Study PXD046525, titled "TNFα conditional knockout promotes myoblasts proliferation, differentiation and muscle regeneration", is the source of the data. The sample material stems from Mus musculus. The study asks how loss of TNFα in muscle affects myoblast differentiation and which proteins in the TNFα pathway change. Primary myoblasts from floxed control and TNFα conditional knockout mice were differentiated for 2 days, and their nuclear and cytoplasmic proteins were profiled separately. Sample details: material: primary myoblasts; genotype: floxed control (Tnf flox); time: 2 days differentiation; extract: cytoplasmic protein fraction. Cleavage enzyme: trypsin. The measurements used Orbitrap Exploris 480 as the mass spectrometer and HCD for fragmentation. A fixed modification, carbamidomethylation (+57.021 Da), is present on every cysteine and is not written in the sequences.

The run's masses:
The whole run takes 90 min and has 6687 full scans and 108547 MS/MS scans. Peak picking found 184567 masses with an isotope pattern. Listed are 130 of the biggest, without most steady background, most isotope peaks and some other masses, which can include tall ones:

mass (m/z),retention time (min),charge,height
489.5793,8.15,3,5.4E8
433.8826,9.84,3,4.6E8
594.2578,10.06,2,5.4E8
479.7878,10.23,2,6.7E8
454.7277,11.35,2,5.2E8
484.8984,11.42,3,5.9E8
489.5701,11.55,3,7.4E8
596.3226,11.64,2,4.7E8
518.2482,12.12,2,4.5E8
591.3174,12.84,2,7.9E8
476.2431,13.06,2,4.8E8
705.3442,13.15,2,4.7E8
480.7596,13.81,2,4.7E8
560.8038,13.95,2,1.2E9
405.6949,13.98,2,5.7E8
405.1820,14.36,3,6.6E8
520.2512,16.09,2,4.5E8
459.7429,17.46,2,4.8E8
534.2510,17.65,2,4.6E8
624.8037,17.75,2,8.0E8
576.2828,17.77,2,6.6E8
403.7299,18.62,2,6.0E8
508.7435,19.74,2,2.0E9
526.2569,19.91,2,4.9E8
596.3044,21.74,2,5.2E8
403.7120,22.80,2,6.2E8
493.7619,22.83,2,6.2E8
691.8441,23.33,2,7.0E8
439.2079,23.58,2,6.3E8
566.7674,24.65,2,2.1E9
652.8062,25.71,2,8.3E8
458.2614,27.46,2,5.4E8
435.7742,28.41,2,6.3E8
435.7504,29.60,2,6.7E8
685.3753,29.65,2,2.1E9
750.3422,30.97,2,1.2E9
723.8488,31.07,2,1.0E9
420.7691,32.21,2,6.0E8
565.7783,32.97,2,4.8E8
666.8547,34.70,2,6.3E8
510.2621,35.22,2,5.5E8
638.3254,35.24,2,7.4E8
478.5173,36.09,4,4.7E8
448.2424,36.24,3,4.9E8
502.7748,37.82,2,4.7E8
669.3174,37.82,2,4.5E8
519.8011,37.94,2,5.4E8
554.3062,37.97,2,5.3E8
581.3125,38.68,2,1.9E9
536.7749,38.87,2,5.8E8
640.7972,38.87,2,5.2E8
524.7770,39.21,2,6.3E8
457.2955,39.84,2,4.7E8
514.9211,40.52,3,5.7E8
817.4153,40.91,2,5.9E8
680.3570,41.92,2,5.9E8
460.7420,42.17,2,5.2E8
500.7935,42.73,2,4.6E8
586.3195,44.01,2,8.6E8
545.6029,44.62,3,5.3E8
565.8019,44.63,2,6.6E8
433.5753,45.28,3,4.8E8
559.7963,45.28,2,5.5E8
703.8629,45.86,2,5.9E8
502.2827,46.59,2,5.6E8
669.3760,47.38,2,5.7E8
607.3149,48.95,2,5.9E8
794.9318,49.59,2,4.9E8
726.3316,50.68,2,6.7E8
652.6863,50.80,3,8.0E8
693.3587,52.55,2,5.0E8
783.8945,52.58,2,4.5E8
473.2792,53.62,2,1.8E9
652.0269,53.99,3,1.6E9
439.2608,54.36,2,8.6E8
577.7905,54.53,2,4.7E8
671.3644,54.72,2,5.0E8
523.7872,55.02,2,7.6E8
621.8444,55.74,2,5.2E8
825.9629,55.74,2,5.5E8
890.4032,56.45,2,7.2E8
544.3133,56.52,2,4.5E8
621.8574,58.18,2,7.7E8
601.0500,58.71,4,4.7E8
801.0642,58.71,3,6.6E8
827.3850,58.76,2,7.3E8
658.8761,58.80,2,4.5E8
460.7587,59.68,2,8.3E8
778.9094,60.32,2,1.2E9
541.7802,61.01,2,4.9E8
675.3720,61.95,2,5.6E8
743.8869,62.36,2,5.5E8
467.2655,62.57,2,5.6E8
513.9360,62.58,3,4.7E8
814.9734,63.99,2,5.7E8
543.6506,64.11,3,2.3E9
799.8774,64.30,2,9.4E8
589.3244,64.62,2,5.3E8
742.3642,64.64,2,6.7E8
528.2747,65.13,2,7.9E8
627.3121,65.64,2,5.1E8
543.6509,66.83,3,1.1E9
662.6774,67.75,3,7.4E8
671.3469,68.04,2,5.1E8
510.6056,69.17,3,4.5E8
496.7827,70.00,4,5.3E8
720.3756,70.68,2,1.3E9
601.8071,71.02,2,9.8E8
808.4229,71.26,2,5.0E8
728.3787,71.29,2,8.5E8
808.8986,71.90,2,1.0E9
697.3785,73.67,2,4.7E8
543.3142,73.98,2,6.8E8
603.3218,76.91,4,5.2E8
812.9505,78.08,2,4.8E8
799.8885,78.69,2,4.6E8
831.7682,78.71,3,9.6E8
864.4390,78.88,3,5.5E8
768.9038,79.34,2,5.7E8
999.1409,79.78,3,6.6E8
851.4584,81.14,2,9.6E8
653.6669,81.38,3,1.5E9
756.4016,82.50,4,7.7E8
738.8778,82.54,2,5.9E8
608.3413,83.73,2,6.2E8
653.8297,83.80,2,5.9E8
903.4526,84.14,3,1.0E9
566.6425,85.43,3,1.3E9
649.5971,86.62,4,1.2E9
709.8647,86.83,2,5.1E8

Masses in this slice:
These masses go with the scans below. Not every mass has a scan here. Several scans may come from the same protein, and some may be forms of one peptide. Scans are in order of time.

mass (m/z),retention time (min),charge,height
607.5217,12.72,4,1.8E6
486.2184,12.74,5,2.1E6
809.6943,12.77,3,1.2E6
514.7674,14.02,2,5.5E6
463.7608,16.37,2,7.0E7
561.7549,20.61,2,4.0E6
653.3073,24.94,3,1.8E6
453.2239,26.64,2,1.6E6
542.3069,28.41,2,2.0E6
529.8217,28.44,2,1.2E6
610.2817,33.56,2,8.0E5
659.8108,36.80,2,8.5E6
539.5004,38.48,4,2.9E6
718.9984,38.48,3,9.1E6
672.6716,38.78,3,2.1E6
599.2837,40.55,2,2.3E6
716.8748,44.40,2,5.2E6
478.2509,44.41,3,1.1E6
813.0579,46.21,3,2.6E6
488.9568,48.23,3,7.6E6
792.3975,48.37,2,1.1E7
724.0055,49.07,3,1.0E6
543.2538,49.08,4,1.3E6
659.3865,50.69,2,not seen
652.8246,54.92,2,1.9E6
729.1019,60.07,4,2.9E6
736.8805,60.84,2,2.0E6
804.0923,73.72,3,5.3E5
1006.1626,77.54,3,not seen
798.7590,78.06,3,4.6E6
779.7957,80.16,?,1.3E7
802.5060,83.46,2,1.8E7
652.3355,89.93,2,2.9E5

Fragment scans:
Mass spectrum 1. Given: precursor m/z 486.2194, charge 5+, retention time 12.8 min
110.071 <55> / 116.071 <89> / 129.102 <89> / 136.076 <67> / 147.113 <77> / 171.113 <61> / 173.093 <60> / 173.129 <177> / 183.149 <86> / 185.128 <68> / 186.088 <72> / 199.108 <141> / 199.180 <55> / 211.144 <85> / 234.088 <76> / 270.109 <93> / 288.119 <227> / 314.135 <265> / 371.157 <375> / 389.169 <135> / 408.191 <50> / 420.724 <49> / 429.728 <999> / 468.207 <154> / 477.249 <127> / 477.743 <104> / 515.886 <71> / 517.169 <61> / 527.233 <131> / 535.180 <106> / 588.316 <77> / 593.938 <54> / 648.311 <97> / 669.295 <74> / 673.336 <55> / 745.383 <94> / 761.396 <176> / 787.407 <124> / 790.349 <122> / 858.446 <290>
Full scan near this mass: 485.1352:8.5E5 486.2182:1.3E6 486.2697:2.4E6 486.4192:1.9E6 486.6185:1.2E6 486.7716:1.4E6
Peak identities:
147.113,y1 +K
408.191,y3 +TC
669.295,y11++
790.349,y13++ +NQ
527.233,y13+++
593.938,y15+++ +SL
535.180,b5
129.102,y1-H2O
517.169,b5-H2O
234.088,a2
110.071,immonium H
Peptide: CTGSELSLNQCAHHSSHITCK [strong, 90%]
From: Lysyl oxidase homolog 3 (Loxl3, Q9Z175)

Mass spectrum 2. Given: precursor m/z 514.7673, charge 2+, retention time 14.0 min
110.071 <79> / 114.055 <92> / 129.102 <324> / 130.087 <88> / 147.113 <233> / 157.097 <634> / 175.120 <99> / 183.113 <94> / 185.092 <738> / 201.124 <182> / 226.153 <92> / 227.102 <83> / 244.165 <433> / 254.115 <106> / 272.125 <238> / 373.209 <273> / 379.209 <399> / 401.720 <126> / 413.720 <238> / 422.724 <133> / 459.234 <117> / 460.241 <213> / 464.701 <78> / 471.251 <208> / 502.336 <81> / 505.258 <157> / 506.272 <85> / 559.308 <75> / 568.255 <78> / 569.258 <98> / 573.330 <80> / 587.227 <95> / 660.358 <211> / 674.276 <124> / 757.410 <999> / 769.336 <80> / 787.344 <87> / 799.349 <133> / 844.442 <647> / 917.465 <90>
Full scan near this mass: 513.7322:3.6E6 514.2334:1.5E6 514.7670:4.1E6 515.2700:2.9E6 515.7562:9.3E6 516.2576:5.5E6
Peak identities:
147.113,y1 +K
373.209,y3 +PE
460.241,y4 +S
573.330,y5 +I
660.358,y6 +S
757.410,y7 +P
379.209,y7++
844.442,y8 +S
422.724,y8++
471.251,y9++ +P
185.092,b2 +SP
272.125,b3 +S
129.102,y1-H2O
130.087,y1-NH3
413.720,y8-H2O++
254.115,b3-H2O
157.097,a2
183.113,int(SI-H2O)
201.124,int(SI)
227.102,int(PE)
Peptide: SPSPSISPEK [very strong, 98%]
From: Lysyl oxidase homolog 3 (Loxl3, Q9Z175)

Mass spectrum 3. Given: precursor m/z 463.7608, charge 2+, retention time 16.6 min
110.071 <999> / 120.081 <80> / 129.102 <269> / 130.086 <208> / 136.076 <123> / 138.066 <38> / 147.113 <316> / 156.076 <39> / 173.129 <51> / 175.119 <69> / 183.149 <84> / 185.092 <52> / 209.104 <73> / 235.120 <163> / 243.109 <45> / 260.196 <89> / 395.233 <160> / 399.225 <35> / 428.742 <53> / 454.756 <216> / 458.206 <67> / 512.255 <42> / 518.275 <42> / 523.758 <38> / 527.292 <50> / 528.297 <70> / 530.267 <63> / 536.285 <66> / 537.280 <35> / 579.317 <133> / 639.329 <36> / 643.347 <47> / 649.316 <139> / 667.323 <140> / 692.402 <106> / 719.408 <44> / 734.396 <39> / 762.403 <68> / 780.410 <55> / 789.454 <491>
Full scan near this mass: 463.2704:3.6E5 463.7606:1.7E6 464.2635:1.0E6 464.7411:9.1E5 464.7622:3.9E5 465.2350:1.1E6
Peak identities:
147.113,y1 +K
260.196,y2 +L
579.317,y5 +DGF
692.402,y6 +L
789.454,y7 +P
395.233,y7++
235.120,b2 +HP
667.323,b6
780.410,b7 +L
129.102,y1-H2O
130.086,y1-NH3
649.316,b6-H2O
762.403,b7-H2O
639.329,a6
454.756,prec-H2O++
530.267,int(PLDGF)
643.347,int(PLDGFL)
110.071,immonium H
120.081,immonium F
Peptide: HPLDGFLK [weak, 40%]

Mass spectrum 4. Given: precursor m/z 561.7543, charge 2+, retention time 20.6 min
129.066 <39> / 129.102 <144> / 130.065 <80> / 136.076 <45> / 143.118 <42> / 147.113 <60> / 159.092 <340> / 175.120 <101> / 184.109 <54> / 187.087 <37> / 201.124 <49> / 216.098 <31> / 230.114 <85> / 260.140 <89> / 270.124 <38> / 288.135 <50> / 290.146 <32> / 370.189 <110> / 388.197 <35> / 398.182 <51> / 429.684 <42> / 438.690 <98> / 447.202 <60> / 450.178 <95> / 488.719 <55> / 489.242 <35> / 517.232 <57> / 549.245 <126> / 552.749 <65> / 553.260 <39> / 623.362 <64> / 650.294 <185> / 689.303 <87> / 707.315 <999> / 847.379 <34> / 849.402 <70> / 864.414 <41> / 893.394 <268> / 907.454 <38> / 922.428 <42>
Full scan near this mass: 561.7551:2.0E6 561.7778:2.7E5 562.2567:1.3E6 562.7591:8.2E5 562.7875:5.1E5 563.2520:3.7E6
Peak identities:
175.120,y1 +R
290.146,y2 +D
450.178,y3 +C
549.245,y4 +V
650.294,y5 +T
707.315,y6 +G
893.394,y7 +W
447.202,y7++
129.066,b2 +AG
230.114,b3 +T
689.303,y6-H2O
438.690,y7-NH3++
488.719,y8-H2O++
517.232,y9-H2O++
398.182,b4-H2O
552.749,prec-H2O++
201.124,int(TV)
260.140,int(TW-CO)
270.124,int(TW-H2O)
288.135,int(TW)
159.092,immonium W
Peptide: AGTWGTVCDR [very strong, 99%]
From: Lysyl oxidase homolog 3 (Loxl3, Q9Z175)

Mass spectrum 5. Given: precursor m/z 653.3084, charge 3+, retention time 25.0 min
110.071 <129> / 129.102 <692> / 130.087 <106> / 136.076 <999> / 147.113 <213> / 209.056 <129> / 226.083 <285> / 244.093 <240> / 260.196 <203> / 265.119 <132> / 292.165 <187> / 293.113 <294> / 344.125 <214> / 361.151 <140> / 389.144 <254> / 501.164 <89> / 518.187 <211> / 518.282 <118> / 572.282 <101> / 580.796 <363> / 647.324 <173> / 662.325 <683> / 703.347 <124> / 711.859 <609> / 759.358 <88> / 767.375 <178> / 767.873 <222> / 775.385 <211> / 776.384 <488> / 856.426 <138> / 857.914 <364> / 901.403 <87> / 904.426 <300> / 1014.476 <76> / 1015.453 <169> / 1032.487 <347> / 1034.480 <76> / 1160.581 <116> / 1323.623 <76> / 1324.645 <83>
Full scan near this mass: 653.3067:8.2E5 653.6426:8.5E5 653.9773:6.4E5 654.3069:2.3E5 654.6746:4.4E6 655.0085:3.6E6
Peak identities:
147.113,y1 +K
260.196,y2 +L
518.282,y4 +EE
647.324,y5 +E
775.385,y6 +Q
904.426,y7 +E
1032.487,y8 +Q
1160.581,y9 +K
580.796,y9++
662.325,y10++ +Y
711.859,y11++ +V
776.384,y12++ +E
857.914,y13++ +Y
244.093,b2 +EN
129.102,y1-H2O
130.087,y1-NH3
1014.476,y8-H2O
1015.453,y8-NH3
572.282,y9-NH3++
703.347,y11-NH3++
767.375,y12-H2O++
767.873,y12-NH3++
226.083,b2-H2O
389.144,b3-H2O
518.187,b4-H2O
265.119,int(YE-CO)
292.165,int(YK)
293.113,int(YE)
136.076,immonium Y
Peptide: ENYEVYKQEQEEELK [very strong, 99%]
From: DnaJ homolog subfamily C member 25 (Dnajc25, A2ALW5)

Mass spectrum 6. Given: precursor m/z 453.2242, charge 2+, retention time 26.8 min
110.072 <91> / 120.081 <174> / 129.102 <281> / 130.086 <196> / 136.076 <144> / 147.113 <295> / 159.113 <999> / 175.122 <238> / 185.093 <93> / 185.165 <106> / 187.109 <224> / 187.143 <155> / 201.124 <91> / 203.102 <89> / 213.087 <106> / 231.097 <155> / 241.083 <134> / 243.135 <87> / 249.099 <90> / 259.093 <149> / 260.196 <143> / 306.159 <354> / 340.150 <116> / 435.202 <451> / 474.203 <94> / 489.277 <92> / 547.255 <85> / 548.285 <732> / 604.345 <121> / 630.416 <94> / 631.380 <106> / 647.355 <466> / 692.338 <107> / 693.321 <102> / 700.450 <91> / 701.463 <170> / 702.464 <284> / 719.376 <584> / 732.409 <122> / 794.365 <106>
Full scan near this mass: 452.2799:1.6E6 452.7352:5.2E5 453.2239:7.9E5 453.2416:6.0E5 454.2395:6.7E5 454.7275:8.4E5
Peak identities:
306.159,y2 +MR
435.202,y3 +E
548.285,y4 +L
647.355,y5 +V
259.093,b2 +EE
241.083,b2-H2O
340.150,b3-H2O
231.097,a2
Peptide: EEVLEMR [very strong, 99%]
From: Transforming acidic coiled-coil-containing protein 1 (Tacc1, Q6Y685)

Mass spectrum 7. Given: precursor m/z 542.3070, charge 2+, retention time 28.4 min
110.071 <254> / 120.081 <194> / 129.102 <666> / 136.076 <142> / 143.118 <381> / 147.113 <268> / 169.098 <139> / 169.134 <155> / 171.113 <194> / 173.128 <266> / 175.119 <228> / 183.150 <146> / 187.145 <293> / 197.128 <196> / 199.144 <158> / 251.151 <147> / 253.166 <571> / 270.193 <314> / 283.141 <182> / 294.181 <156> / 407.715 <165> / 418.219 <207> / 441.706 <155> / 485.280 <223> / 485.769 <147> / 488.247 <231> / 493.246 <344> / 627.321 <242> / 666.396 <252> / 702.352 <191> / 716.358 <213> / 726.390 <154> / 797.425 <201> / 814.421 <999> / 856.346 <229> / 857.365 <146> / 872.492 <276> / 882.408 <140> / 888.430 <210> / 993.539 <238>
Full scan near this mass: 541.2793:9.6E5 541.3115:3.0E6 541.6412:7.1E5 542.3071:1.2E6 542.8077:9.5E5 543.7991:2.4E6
Peak identities:
175.119,y1 +R
418.219,y3 +WG
814.421,y7
407.715,y7++
485.769,y8++ +R
270.193,b2 +LR
666.396,b6
253.166,b2-NH3
Peptide: LRPAVEWGR [very strong, 99%]
From: Lysyl oxidase homolog 3 (Loxl3, Q9Z175)

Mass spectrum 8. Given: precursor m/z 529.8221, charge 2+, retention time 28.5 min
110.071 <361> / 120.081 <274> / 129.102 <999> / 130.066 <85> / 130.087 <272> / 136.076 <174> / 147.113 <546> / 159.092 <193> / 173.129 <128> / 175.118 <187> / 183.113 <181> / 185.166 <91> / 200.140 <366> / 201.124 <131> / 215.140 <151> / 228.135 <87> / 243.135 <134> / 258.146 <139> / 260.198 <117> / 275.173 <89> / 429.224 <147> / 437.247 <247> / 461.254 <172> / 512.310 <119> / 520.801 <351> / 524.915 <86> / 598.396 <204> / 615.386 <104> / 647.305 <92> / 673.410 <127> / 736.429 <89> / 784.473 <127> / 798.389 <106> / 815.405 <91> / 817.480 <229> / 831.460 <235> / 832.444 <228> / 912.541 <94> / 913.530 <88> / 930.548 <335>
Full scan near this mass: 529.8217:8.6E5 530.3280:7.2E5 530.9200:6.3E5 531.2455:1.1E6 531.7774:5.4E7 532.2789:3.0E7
Peak identities:
147.113,y1 +K
275.173,y2 +Q
461.254,y3 +W
673.410,y5 +LV
930.548,y8 +GTV
598.396,b6
784.473,b7 +W
912.541,b8 +Q
129.102,y1-H2O
130.087,y1-NH3
258.146,y2-NH3
913.530,y8-NH3
159.092,immonium W
Peptide: KGTVLVWQK [very strong, 99%]
From: Probable tRNA(His) guanylyltransferase (Thg1l, Q9CY52)

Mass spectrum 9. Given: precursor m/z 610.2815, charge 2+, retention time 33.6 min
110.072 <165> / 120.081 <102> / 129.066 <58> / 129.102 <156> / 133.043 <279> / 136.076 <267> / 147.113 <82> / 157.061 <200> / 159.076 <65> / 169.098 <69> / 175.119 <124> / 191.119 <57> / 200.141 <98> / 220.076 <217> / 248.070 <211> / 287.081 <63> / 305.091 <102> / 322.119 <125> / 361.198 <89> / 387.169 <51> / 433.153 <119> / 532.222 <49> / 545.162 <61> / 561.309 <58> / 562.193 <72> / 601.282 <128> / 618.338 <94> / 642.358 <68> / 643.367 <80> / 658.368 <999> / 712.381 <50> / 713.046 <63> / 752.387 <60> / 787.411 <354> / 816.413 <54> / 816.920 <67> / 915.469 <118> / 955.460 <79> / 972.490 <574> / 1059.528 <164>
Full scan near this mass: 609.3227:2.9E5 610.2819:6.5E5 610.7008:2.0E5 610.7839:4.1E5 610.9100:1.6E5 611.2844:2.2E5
Peak identities:
175.119,y1 +R
361.198,y2 +W
561.309,y4 +SL
658.368,y5 +P
787.411,y6 +E
915.469,y7 +Q
972.490,y8 +G
1059.528,y9 +S
248.070,b2 +CS
305.091,b3 +G
433.153,b4 +Q
562.193,b5 +E
955.460,y8-NH3
287.081,b3-H2O
545.162,b5-NH3
133.043,a1
220.076,a2
Peptide: CSGQEPSLWR [very strong, 99%]
From: Lysyl oxidase homolog 3 (Loxl3, Q9Z175)

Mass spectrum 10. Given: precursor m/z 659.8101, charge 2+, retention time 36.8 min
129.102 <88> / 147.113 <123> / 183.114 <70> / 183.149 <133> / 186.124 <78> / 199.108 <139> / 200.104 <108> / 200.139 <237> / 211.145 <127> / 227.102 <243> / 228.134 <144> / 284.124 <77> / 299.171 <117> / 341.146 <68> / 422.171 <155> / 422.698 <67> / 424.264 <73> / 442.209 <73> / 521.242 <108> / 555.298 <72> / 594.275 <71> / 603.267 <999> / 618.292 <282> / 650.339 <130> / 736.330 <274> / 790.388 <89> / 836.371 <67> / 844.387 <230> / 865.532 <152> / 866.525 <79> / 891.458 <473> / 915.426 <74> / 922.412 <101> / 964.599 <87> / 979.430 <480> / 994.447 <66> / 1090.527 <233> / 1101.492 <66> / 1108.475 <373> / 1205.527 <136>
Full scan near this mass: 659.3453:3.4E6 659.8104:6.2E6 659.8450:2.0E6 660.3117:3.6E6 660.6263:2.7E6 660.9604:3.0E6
Peak identities:
147.113,y1 +K
422.171,y3 +CD
521.242,y4 +V
736.330,y6 +SQ
922.412,y7 +W
979.430,y8 +G
1108.475,y9 +E
1205.527,y10 +P
603.267,y10++
211.145,b2 +LP
129.102,y1-H2O
183.149,a2
199.108,int(PE-CO)
200.139,int(QV-CO)
227.102,int(PE)
228.134,int(QV)
284.124,int(PEG)
Peptide: LPEGWSQVCDK [very strong, 99%]
From: Lysyl oxidase homolog 3 (Loxl3, Q9Z175)

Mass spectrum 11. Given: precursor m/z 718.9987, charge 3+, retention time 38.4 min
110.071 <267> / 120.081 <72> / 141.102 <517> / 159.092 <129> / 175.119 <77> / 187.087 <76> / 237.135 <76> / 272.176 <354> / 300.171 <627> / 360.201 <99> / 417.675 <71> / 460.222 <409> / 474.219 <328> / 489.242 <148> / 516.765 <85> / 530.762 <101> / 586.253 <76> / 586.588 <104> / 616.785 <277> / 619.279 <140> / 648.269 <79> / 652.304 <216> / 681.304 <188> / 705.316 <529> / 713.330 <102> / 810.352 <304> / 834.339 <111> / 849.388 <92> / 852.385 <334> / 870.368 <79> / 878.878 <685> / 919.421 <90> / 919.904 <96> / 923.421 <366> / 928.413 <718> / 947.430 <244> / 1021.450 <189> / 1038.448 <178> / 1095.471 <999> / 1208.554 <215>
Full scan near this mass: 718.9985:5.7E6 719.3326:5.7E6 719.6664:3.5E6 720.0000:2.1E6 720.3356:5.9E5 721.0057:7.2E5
Peak identities:
175.119,y1 +R
360.201,y3 +AN
489.242,y4 +E
705.316,y6 +SE
852.385,y7 +F
923.421,y8 +A
1038.448,y9 +D
1095.471,y10 +G
1208.554,y11 +I
810.352,y14++ +NCH
878.878,y15++ +H
586.253,y15+++
928.413,y16++ +V
619.279,y16+++
1021.450,y17++ +W
681.304,y17+++
300.171,b2 +IW
947.430,b7
474.219,b7++
530.762,b8++ +I
616.785,b10++ +GD
652.304,b11++ +A
870.368,y15-NH3++
919.904,y16-NH3++
272.176,a2
237.135,int(VH)
110.071,immonium H
120.081,immonium F
159.092,immonium W
586.588,y15+++ 13C
Peptide: IWVHNCHIGDAFSEEANR [very strong, 99%]
From: Lysyl oxidase homolog 3 (Loxl3, Q9Z175)

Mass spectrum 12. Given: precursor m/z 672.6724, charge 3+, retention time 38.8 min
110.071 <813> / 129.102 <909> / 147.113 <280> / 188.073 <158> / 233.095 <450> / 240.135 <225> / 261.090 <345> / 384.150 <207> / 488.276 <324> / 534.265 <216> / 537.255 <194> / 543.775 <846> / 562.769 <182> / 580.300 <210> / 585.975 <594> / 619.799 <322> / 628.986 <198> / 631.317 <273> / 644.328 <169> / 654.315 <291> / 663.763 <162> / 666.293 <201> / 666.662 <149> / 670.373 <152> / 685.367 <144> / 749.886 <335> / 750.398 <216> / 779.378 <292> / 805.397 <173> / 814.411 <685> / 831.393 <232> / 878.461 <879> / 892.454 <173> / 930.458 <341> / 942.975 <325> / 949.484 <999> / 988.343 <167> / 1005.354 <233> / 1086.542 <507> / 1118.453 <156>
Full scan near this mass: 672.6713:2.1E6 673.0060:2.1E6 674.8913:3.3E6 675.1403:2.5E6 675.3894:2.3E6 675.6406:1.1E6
Peak identities:
147.113,y1 +K
537.255,y5
666.293,y6 +E
779.378,y7 +L
892.454,y8 +L
949.484,y9 +G
1086.542,y10 +H
543.775,y10++
685.367,y13++ +LAV
749.886,y14++ +E
814.411,y15++ +E
878.461,y16++ +K
585.975,y16+++
942.975,y17++ +E
628.986,y17+++
261.090,b2 +ME
831.393,b7
930.458,b8 +V
534.265,b9++ +H
562.769,b10++ +G
129.102,y1-H2O
805.397,y15-H2O++
233.095,a2
666.662,prec-H2O+++
110.071,immonium H
Peptide: MEKEELAVHGLLESSSEK [very strong, 99%]
From: Transforming acidic coiled-coil-containing protein 1 (Tacc1, Q6Y685)

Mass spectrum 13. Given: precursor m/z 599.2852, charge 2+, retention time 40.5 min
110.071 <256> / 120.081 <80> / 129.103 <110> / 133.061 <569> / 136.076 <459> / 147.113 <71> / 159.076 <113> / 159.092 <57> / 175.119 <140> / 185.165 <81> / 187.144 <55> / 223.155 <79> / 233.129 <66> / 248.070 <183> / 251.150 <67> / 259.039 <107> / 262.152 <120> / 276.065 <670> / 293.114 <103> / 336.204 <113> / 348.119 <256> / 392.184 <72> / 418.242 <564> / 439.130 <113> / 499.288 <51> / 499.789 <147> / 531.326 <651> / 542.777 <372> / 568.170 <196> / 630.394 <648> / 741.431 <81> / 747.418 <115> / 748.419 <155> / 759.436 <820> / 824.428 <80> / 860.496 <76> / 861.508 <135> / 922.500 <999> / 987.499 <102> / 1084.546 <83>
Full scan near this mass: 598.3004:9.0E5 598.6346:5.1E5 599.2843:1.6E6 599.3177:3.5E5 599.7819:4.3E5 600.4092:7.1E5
Peak identities:
175.119,y1 +R
262.152,y2 +S
418.242,y4 +GV
531.326,y5 +L
630.394,y6 +V
759.436,y7 +E
922.500,y8 +Y
276.065,b2 +DC
439.130,b3 +Y
568.170,b4 +E
741.431,y7-H2O
248.070,a2
293.114,int(YE)
392.184,int(YEV)
136.076,immonium Y
Peptide: DCYEVLGVSR [very strong, 99%]
From: DnaJ homolog subfamily C member 25 (Dnajc25, A2ALW5)

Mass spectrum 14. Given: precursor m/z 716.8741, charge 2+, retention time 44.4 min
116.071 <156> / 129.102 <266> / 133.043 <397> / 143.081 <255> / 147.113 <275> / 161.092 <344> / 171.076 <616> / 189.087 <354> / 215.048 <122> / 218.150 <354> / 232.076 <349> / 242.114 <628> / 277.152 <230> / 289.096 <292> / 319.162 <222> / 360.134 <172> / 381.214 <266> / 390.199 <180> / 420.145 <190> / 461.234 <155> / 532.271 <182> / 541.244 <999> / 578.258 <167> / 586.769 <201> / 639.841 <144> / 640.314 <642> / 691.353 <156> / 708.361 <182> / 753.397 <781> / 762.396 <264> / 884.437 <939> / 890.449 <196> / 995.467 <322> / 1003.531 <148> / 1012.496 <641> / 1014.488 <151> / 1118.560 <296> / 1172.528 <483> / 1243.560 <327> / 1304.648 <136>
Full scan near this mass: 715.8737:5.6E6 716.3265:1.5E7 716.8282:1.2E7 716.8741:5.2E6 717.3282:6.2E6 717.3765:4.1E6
Peak identities:
691.353,y6
762.396,y7 +A
890.449,y8 +Q
1003.531,y9 +L
1118.560,y10 +D
1304.648,y11 +W
708.361,prec-NH3++
133.043,immonium C(cam)
Peptide: KWDLQAASVVCR [strong, 90%]
From: Lysyl oxidase homolog 3 (Loxl3, Q9Z175)
Probable second peptide in the scan: STACQMLVCYAK [z=2] - y1 147.113, b2 189.087, y2 218.150, y3 381.214, y4 541.244, y5 640.314, y6 753.397, y7 884.437, y8 1012.496, y9 1172.528, y10 1243.560

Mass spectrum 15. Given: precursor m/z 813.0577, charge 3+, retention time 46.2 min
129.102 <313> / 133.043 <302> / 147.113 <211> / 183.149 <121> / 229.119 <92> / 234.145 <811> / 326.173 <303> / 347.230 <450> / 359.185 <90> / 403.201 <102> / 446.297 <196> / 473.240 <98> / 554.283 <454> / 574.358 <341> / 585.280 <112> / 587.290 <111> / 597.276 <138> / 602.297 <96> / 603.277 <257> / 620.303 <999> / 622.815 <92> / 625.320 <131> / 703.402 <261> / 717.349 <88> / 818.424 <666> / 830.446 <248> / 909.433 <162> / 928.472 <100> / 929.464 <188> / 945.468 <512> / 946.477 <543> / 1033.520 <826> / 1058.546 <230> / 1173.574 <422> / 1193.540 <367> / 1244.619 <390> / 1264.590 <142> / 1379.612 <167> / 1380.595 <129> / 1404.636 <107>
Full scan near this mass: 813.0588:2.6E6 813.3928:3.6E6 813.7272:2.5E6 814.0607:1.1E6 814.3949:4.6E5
Peak identities:
147.113,y1 +K
234.145,y2 +S
347.230,y3 +I
446.297,y4 +V
574.358,y6 +GA
703.402,y7 +E
818.424,y8 +D
946.477,y9 +Q
1033.520,y10 +S
1193.540,y11 +C
597.276,y11++
1264.590,y12 +A
1379.612,y13 +D
909.433,y17++
620.303,b5
717.349,b6 +P
359.185,b6++
830.446,b7 +L
945.468,b8 +D
473.240,b8++
1058.546,b9 +L
1173.574,b10 +D
587.290,b10++
1244.619,b11 +A
622.815,b11++
1404.636,b12 +C
129.102,y1-H2O
928.472,y9-H2O
929.464,y9-NH3
403.201,b3-H2O
602.297,b5-H2O
603.277,b5-NH3
229.119,int(LD)
326.173,int(PLD)
554.283,int(PLDLD)
625.320,int(PLDLDA)
133.043,immonium C(cam)
Peptide: KYEAQPLDLDACSQDEGAVISK [very strong, 99%]
From: Transforming acidic coiled-coil-containing protein 1 (Tacc1, Q6Y685)

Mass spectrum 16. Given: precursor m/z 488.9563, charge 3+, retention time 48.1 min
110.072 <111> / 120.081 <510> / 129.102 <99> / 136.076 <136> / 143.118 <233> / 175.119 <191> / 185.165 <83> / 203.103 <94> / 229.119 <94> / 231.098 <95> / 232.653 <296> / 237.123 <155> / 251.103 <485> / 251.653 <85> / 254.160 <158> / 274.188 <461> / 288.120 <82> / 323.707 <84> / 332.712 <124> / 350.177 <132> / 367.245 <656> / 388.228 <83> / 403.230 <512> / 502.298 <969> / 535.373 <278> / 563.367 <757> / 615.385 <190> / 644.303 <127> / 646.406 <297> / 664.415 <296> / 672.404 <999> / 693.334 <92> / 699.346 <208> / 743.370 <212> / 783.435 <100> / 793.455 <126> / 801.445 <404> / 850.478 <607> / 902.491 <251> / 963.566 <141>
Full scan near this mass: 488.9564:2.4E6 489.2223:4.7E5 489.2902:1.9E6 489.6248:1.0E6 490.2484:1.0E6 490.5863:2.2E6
Peak identities:
175.119,y1 +R
274.188,y2 +V
403.230,y3 +E
502.298,y4 +V
251.653,y4++
615.385,y5 +L
672.404,y6 +G
801.445,y7 +E
902.491,y8 +T
254.160,b2 +RP
367.245,b3 +L
232.653,b4++ +P
563.367,b5 +V
664.415,b6 +T
332.712,b6++
793.455,b7 +E
850.478,b8 +G
963.566,b9 +L
783.435,y7-H2O
646.406,b6-H2O
323.707,b6-H2O++
388.228,b7-H2O++
535.373,a5
203.103,int(TE-CO)
229.119,int(VE)
231.098,int(TE)
288.120,int(TEG)
Peptide: RPLPVTEGLVEVR [very strong, 99%]
From: Lysyl oxidase homolog 3 (Loxl3, Q9Z175)

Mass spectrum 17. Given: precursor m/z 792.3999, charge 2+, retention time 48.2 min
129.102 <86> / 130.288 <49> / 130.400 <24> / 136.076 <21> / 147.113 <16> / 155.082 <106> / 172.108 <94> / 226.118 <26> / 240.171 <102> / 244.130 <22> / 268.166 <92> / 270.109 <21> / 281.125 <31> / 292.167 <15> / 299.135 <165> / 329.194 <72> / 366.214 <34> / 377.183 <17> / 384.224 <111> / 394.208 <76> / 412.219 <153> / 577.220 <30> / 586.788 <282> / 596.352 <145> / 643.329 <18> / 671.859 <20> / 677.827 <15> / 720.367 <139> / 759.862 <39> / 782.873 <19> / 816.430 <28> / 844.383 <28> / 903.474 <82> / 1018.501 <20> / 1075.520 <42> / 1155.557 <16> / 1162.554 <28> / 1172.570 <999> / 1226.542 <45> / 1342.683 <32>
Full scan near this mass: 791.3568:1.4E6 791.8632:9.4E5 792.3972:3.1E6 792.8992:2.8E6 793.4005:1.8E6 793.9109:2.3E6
Peak identities:
329.194,y3 +PGR
596.352,y6 +PGL
816.430,y8 +GY
903.474,y9 +S
1018.501,y10 +D
1075.520,y11 +G
1172.570,y12 +P
586.788,y12++
643.329,y13++ +I
1342.683,y14 +G
720.367,y15++ +P
299.135,b4
412.219,b5 +I
281.125,b4-H2O
394.208,b5-H2O
384.224,a5
155.082,int(PG)
268.166,int(PGI)
270.109,int(PGD)
136.076,immonium Y
Peptide: GSPGIPGDSGYPGLPGR [strong, 90%]
From: Collagen alpha-1(IV) chain (Col4a1, P02463)

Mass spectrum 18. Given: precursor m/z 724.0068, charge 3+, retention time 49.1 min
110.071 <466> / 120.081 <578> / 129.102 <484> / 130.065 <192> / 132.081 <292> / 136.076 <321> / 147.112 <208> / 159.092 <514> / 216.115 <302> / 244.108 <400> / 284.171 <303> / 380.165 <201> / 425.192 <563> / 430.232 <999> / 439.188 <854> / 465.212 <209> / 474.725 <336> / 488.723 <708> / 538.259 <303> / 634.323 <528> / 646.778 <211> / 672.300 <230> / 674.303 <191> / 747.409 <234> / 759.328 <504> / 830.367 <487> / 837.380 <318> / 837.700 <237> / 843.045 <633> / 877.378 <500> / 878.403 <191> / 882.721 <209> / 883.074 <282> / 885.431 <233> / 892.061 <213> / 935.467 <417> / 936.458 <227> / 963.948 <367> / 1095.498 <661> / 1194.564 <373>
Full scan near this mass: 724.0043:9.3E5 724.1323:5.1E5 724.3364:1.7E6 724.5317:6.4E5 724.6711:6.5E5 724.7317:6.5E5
Peak identities:
147.112,y1 +K
430.232,y4 +PGE
634.323,y6 +GF
747.409,y7 +L
935.467,y9 +GM
1095.498,y10 +C
1194.564,y11 +V
963.948,y18++
244.108,b2 +GW
877.378,b8
439.188,b8++
488.723,b9++ +V
538.259,b10++ +V
646.778,b12++ +CG
129.102,y1-H2O
216.115,a2
110.071,immonium H
120.081,immonium F
159.092,immonium W
Peptide: GWSAHNSHVVCGMLGFPGEK [very strong, 99%]
From: Lysyl oxidase homolog 3 (Loxl3, Q9Z175)

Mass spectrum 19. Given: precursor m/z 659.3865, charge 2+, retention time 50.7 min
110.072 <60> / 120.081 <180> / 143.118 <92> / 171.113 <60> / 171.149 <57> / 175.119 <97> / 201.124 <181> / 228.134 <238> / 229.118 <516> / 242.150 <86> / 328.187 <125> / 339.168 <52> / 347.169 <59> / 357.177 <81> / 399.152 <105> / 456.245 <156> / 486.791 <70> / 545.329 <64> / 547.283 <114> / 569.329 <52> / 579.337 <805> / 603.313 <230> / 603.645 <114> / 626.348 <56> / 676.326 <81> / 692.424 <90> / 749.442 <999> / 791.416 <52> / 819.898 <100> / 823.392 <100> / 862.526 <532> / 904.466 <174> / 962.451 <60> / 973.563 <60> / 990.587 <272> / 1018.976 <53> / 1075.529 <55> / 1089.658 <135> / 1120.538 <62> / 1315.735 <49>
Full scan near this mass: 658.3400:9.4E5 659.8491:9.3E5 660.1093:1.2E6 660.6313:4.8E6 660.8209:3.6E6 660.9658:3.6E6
Peak identities:
175.119,y1 +R
579.337,y5
692.424,y6 +I
749.442,y7 +G
862.526,y8 +I
990.587,y9 +Q
1089.658,y10 +V
545.329,y10++
229.118,b2 +VE
328.187,b3 +V
456.245,b4 +Q
569.329,b5 +I
626.348,b6 +G
973.563,y9-NH3
201.124,a2
143.118,int(IG-CO)
171.113,int(IG)
228.134,int(VQ)
242.150,int(QI)
339.168,int(EVQ-H2O)
357.177,int(EVQ)
110.072,immonium H
Peptide: VEVQIGIPGHLR [very strong, 99%]
From: Lysyl oxidase homolog 3 (Loxl3, Q9Z175)

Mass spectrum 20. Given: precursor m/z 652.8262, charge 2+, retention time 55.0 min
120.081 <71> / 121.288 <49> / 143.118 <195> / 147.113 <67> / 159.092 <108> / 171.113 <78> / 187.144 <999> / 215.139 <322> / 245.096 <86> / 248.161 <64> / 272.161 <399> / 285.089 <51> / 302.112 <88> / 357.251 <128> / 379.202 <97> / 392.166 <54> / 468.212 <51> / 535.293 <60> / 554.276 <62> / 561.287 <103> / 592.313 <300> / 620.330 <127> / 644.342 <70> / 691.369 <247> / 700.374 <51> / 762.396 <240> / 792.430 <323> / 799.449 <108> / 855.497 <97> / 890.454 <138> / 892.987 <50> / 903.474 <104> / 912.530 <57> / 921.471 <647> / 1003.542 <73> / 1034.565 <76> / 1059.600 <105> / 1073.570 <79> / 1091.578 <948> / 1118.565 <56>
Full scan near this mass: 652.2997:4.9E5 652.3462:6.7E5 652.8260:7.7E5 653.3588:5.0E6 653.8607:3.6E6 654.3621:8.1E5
Compared with scan 14, this peptide measures about 128.10 Da lighter. The peaks in common include that scan's y6, y7, y8, y9 and y10.
Peak identities:
620.330,y5
691.369,y6 +A
762.396,y7 +A
890.454,y8 +Q
1003.542,y9 +L
1118.565,y10 +D
302.112,b2 +WD
159.092,immonium W
Peptide: WDLQAASVVCR [very strong, 99%]
From: Lysyl oxidase homolog 3 (Loxl3, Q9Z175)

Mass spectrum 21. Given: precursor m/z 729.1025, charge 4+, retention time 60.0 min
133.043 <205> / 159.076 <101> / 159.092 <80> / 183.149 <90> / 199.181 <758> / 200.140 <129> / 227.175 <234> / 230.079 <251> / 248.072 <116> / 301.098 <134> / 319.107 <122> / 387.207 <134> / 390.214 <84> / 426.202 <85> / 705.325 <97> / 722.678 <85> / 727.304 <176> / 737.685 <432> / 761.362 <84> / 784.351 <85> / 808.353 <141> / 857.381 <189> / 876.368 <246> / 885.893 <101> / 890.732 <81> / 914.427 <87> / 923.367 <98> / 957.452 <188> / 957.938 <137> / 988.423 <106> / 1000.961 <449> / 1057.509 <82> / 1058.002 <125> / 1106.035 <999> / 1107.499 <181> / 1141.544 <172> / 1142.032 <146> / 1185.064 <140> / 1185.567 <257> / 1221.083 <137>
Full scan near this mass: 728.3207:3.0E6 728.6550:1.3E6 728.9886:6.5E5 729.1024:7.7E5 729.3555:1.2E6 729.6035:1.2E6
Peak identities:
390.214,y3 +QSR
808.353,y7
923.367,y8 +D
727.304,y12++
857.381,y14++ +FL
957.452,y16++ +SL
1000.961,y17++ +S
1057.509,y18++ +I
705.325,y18+++
1106.035,y19++ +P
737.685,y19+++
1141.544,y20++ +A
761.362,y20+++
1185.064,y21++ +S
227.175,b2 +II
387.207,b3 +C
199.181,a2
159.076,int(SA)
248.072,int(CS)
301.098,int(CSA-H2O)
319.107,int(CSA)
133.043,immonium C(cam)
1058.002,y18++ 13C
1185.567,y21++ 13C
Peptide: IICSASAPISSLFLHQHQDSESDQSR [very strong, 99%]
From: AFG1-like ATPase (Afg1l, Q3V384)

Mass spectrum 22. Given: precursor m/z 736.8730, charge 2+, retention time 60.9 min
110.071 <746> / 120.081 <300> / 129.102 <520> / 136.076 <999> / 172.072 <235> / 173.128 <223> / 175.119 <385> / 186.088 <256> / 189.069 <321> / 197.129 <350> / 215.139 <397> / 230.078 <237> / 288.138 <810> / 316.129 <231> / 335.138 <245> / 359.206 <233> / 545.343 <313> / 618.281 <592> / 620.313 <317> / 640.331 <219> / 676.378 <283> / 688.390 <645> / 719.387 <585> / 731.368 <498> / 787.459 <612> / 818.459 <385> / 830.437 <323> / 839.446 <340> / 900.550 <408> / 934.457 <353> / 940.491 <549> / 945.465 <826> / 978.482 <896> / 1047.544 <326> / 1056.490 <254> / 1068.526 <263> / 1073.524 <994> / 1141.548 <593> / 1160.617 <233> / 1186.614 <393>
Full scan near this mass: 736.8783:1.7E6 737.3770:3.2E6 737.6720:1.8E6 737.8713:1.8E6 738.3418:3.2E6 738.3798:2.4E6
Peak identities:
688.390,y6
787.459,y7 +V
900.550,y8 +L
129.102,y1-H2O
Peptide: EADEQLVAEVIEK [strong, 90%]
From: Transforming acidic coiled-coil-containing protein 1 (Tacc1, Q6Y685)
Probable second peptide in the scan: EIYQTYGFLPSR [z=2] - y1 175.119, y3 359.206, y6 676.378, y7 839.446, y8 940.491

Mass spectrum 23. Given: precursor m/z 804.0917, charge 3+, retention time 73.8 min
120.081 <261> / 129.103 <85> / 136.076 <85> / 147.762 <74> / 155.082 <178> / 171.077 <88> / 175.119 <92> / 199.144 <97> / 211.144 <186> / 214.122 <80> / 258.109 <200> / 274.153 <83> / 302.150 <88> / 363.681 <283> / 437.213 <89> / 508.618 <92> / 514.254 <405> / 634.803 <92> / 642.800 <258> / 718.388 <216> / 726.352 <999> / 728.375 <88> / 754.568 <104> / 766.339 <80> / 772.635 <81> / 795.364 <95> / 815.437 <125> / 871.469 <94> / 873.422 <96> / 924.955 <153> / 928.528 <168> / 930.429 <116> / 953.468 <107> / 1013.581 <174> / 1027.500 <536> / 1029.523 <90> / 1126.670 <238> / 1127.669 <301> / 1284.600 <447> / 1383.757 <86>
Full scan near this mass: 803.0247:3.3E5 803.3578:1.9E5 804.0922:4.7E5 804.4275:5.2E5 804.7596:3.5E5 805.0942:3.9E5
Peak identities:
175.119,y1 +R
726.352,y7
363.681,y7++
873.422,y8 +F
437.213,y8++
930.429,y9 +G
1027.500,y10 +P
514.254,y10++
1284.600,y13 +P(+15.99)GS
642.800,y13++
199.144,b2 +VV
1013.581,b12
1126.670,b13 +L
1383.757,b16 +P(+15.99)GS
155.082,int(PG)
171.077,int(P(+15.99)G)
211.144,int(PL)
258.109,int(P(+15.99)GS)
302.150,int(PGF)
120.081,immonium F
1127.669,b13 13C
Peptide: VVPLPGPPGAAGLP(+15.99)GSPGFPGPQGDR [weak, 40%]
From: Collagen alpha-1(IV) chain (Col4a1, P02463), if the peptide is right

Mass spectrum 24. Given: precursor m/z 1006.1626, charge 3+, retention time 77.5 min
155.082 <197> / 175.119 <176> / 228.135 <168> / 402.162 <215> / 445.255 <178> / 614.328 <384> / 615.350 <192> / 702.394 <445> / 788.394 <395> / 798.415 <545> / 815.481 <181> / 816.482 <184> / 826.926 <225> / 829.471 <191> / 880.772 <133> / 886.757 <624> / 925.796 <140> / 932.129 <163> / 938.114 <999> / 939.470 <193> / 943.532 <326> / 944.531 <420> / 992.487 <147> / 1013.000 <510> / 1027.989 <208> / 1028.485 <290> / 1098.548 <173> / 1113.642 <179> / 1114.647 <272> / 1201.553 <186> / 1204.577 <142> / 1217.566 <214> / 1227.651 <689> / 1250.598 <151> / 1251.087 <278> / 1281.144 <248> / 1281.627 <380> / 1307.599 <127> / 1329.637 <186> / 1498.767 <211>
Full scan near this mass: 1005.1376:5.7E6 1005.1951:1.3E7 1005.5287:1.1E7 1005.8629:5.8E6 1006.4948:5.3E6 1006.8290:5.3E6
Peak identities:
175.119,y1 +R
829.471,y7
1227.651,y11
614.328,y11++
1498.767,y14 +P(+15.99)GT
798.415,y15++ +P
826.926,y16++ +G
1013.000,y20++
992.487,b11
Peptide: GFPGPPGPDGLPGSMGPP(+15.99)GTPSVDHGFLVTR [strong, 85%]
From: Collagen alpha-1(IV) chain (Col4a1, P02463)
Probable second peptide in the scan: VQNTSLEAIVQNASSDNQGIQLSAVQAAR [z=3] - b2 228.135, y4 445.255, y7 702.394, y8 815.481, y9 943.532, y11 1113.642

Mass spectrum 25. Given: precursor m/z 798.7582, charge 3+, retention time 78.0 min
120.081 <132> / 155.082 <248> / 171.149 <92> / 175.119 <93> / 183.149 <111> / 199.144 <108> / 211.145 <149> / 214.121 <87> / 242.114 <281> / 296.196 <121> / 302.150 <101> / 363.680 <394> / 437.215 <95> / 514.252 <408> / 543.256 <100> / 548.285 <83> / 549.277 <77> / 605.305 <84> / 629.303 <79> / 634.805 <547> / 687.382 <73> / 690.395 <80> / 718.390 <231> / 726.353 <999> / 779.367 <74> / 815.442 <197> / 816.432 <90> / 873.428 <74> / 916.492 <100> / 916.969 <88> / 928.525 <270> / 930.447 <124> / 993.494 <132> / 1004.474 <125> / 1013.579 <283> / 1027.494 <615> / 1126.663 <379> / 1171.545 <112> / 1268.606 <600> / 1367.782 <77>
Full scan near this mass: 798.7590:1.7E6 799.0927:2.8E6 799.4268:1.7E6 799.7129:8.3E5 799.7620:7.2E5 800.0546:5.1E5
Peak identities:
175.119,y1 +R
629.303,y6
726.353,y7 +P
363.680,y7++
873.428,y8 +F
437.215,y8++
930.447,y9 +G
1027.494,y10 +P
514.252,y10++
1171.545,y12 +GS
1268.606,y13 +P
634.805,y13++
993.494,y22++
199.144,b2 +VV
296.196,b3 +P
1013.579,b12
1126.663,b13 +L
1367.782,b16 +PGS
171.149,a2
155.082,int(PG)
183.149,int(PL-CO)
211.145,int(PL)
242.114,int(PGS)
302.150,int(PGF)
543.256,int(PGSPGF)
120.081,immonium F
Peptide: VVPLPGPPGAAGLPGSPGFPGPQGDR [strong, 90%]
From: Collagen alpha-1(IV) chain (Col4a1, P02463)

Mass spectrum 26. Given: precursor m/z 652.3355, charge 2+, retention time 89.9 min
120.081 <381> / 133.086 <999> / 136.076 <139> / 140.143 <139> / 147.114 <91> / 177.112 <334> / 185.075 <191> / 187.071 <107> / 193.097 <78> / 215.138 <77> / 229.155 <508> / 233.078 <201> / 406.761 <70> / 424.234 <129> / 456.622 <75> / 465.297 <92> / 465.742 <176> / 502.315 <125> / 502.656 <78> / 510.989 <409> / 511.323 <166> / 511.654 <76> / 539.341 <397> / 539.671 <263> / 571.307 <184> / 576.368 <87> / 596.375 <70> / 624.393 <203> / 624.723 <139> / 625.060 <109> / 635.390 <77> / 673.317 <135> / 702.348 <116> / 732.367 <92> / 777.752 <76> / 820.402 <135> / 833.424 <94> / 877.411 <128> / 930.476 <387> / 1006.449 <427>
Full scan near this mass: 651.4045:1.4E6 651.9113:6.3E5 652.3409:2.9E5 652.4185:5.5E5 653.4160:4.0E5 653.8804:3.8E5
Peak identities: no ion series assigned
Peptide: unidentified

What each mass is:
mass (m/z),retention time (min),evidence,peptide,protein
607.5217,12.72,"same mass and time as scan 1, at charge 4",CTGSELSLNQCAHHSSHITCK,Loxl3
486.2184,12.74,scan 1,CTGSELSLNQCAHHSSHITCK,Loxl3
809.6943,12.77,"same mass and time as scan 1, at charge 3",CTGSELSLNQCAHHSSHITCK,Loxl3
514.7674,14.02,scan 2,SPSPSISPEK,Loxl3
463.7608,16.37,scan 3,HPLDGFLK (only a guess),-
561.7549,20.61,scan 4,AGTWGTVCDR,Loxl3
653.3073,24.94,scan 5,ENYEVYKQEQEEELK,Dnajc25
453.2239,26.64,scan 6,EEVLEMR,Tacc1
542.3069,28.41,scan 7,LRPAVEWGR,Loxl3
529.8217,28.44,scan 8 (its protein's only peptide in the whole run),KGTVLVWQK,Thg1l (rests on one peptide)
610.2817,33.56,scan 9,CSGQEPSLWR,Loxl3
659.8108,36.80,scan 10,LPEGWSQVCDK,Loxl3
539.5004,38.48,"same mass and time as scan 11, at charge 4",IWVHNCHIGDAFSEEANR,Loxl3
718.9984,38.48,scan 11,IWVHNCHIGDAFSEEANR,Loxl3
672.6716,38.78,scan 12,MEKEELAVHGLLESSSEK,Tacc1
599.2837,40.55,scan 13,DCYEVLGVSR,Dnajc25
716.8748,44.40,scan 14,KWDLQAASVVCR,Loxl3
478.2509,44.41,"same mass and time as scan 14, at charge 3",KWDLQAASVVCR,Loxl3
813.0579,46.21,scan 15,KYEAQPLDLDACSQDEGAVISK,Tacc1
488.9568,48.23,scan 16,RPLPVTEGLVEVR,Loxl3
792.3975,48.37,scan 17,GSPGIPGDSGYPGLPGR,Col4a1
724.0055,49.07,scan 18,GWSAHNSHVVCGMLGFPGEK,Loxl3
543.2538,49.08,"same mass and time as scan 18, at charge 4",GWSAHNSHVVCGMLGFPGEK,Loxl3
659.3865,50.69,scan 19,VEVQIGIPGHLR,Loxl3
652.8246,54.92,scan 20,WDLQAASVVCR,Loxl3
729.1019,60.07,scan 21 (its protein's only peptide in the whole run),IICSASAPISSLFLHQHQDSESDQSR,Afg1l (rests on one peptide)
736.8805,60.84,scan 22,EADEQLVAEVIEK,Tacc1
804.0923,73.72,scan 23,VVPLPGPPGAAGLP(+15.99)GSPGFPGPQGDR (only a guess),"Col4a1, if the peptide is right"
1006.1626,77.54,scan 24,GFPGPPGPDGLPGSMGPP(+15.99)GTPSVDHGFLVTR,Col4a1
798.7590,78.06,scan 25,VVPLPGPPGAAGLPGSPGFPGPQGDR,Col4a1
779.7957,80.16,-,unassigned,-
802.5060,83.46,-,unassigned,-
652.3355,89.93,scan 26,unassigned,-

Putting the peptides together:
- Scans 1, 2, 4, 7, 9, 10, 11, 14, 16, 18, 19 and 20: 12 peptides of Lysyl oxidase homolog 3 (Loxl3, Q9Z175). These scans cover residues 27-36, 172-224, 326-347, 377-386, 431-442, 493-513 and 723-740 of its 754 residues.
- Scans 5 and 13: 2 peptides of DnaJ homolog subfamily C member 25 (Dnajc25, A2ALW5). These scans cover residues 48-57 and 314-328 of its 357 residues.
- Scans 6, 12, 15 and 22: 4 peptides of Transforming acidic coiled-coil-containing protein 1 (Tacc1, Q6Y685). These scans cover residues 97-109, 468-489, 532-549 and 602-608 of its 774 residues.
- Scans 17, 24 and 25: 3 peptides of Collagen alpha-1(IV) chain (Col4a1, P02463). These scans cover residues 299-315, 641-666 and 1420-1450 of its 1669 residues. Scan 23 may belong here too.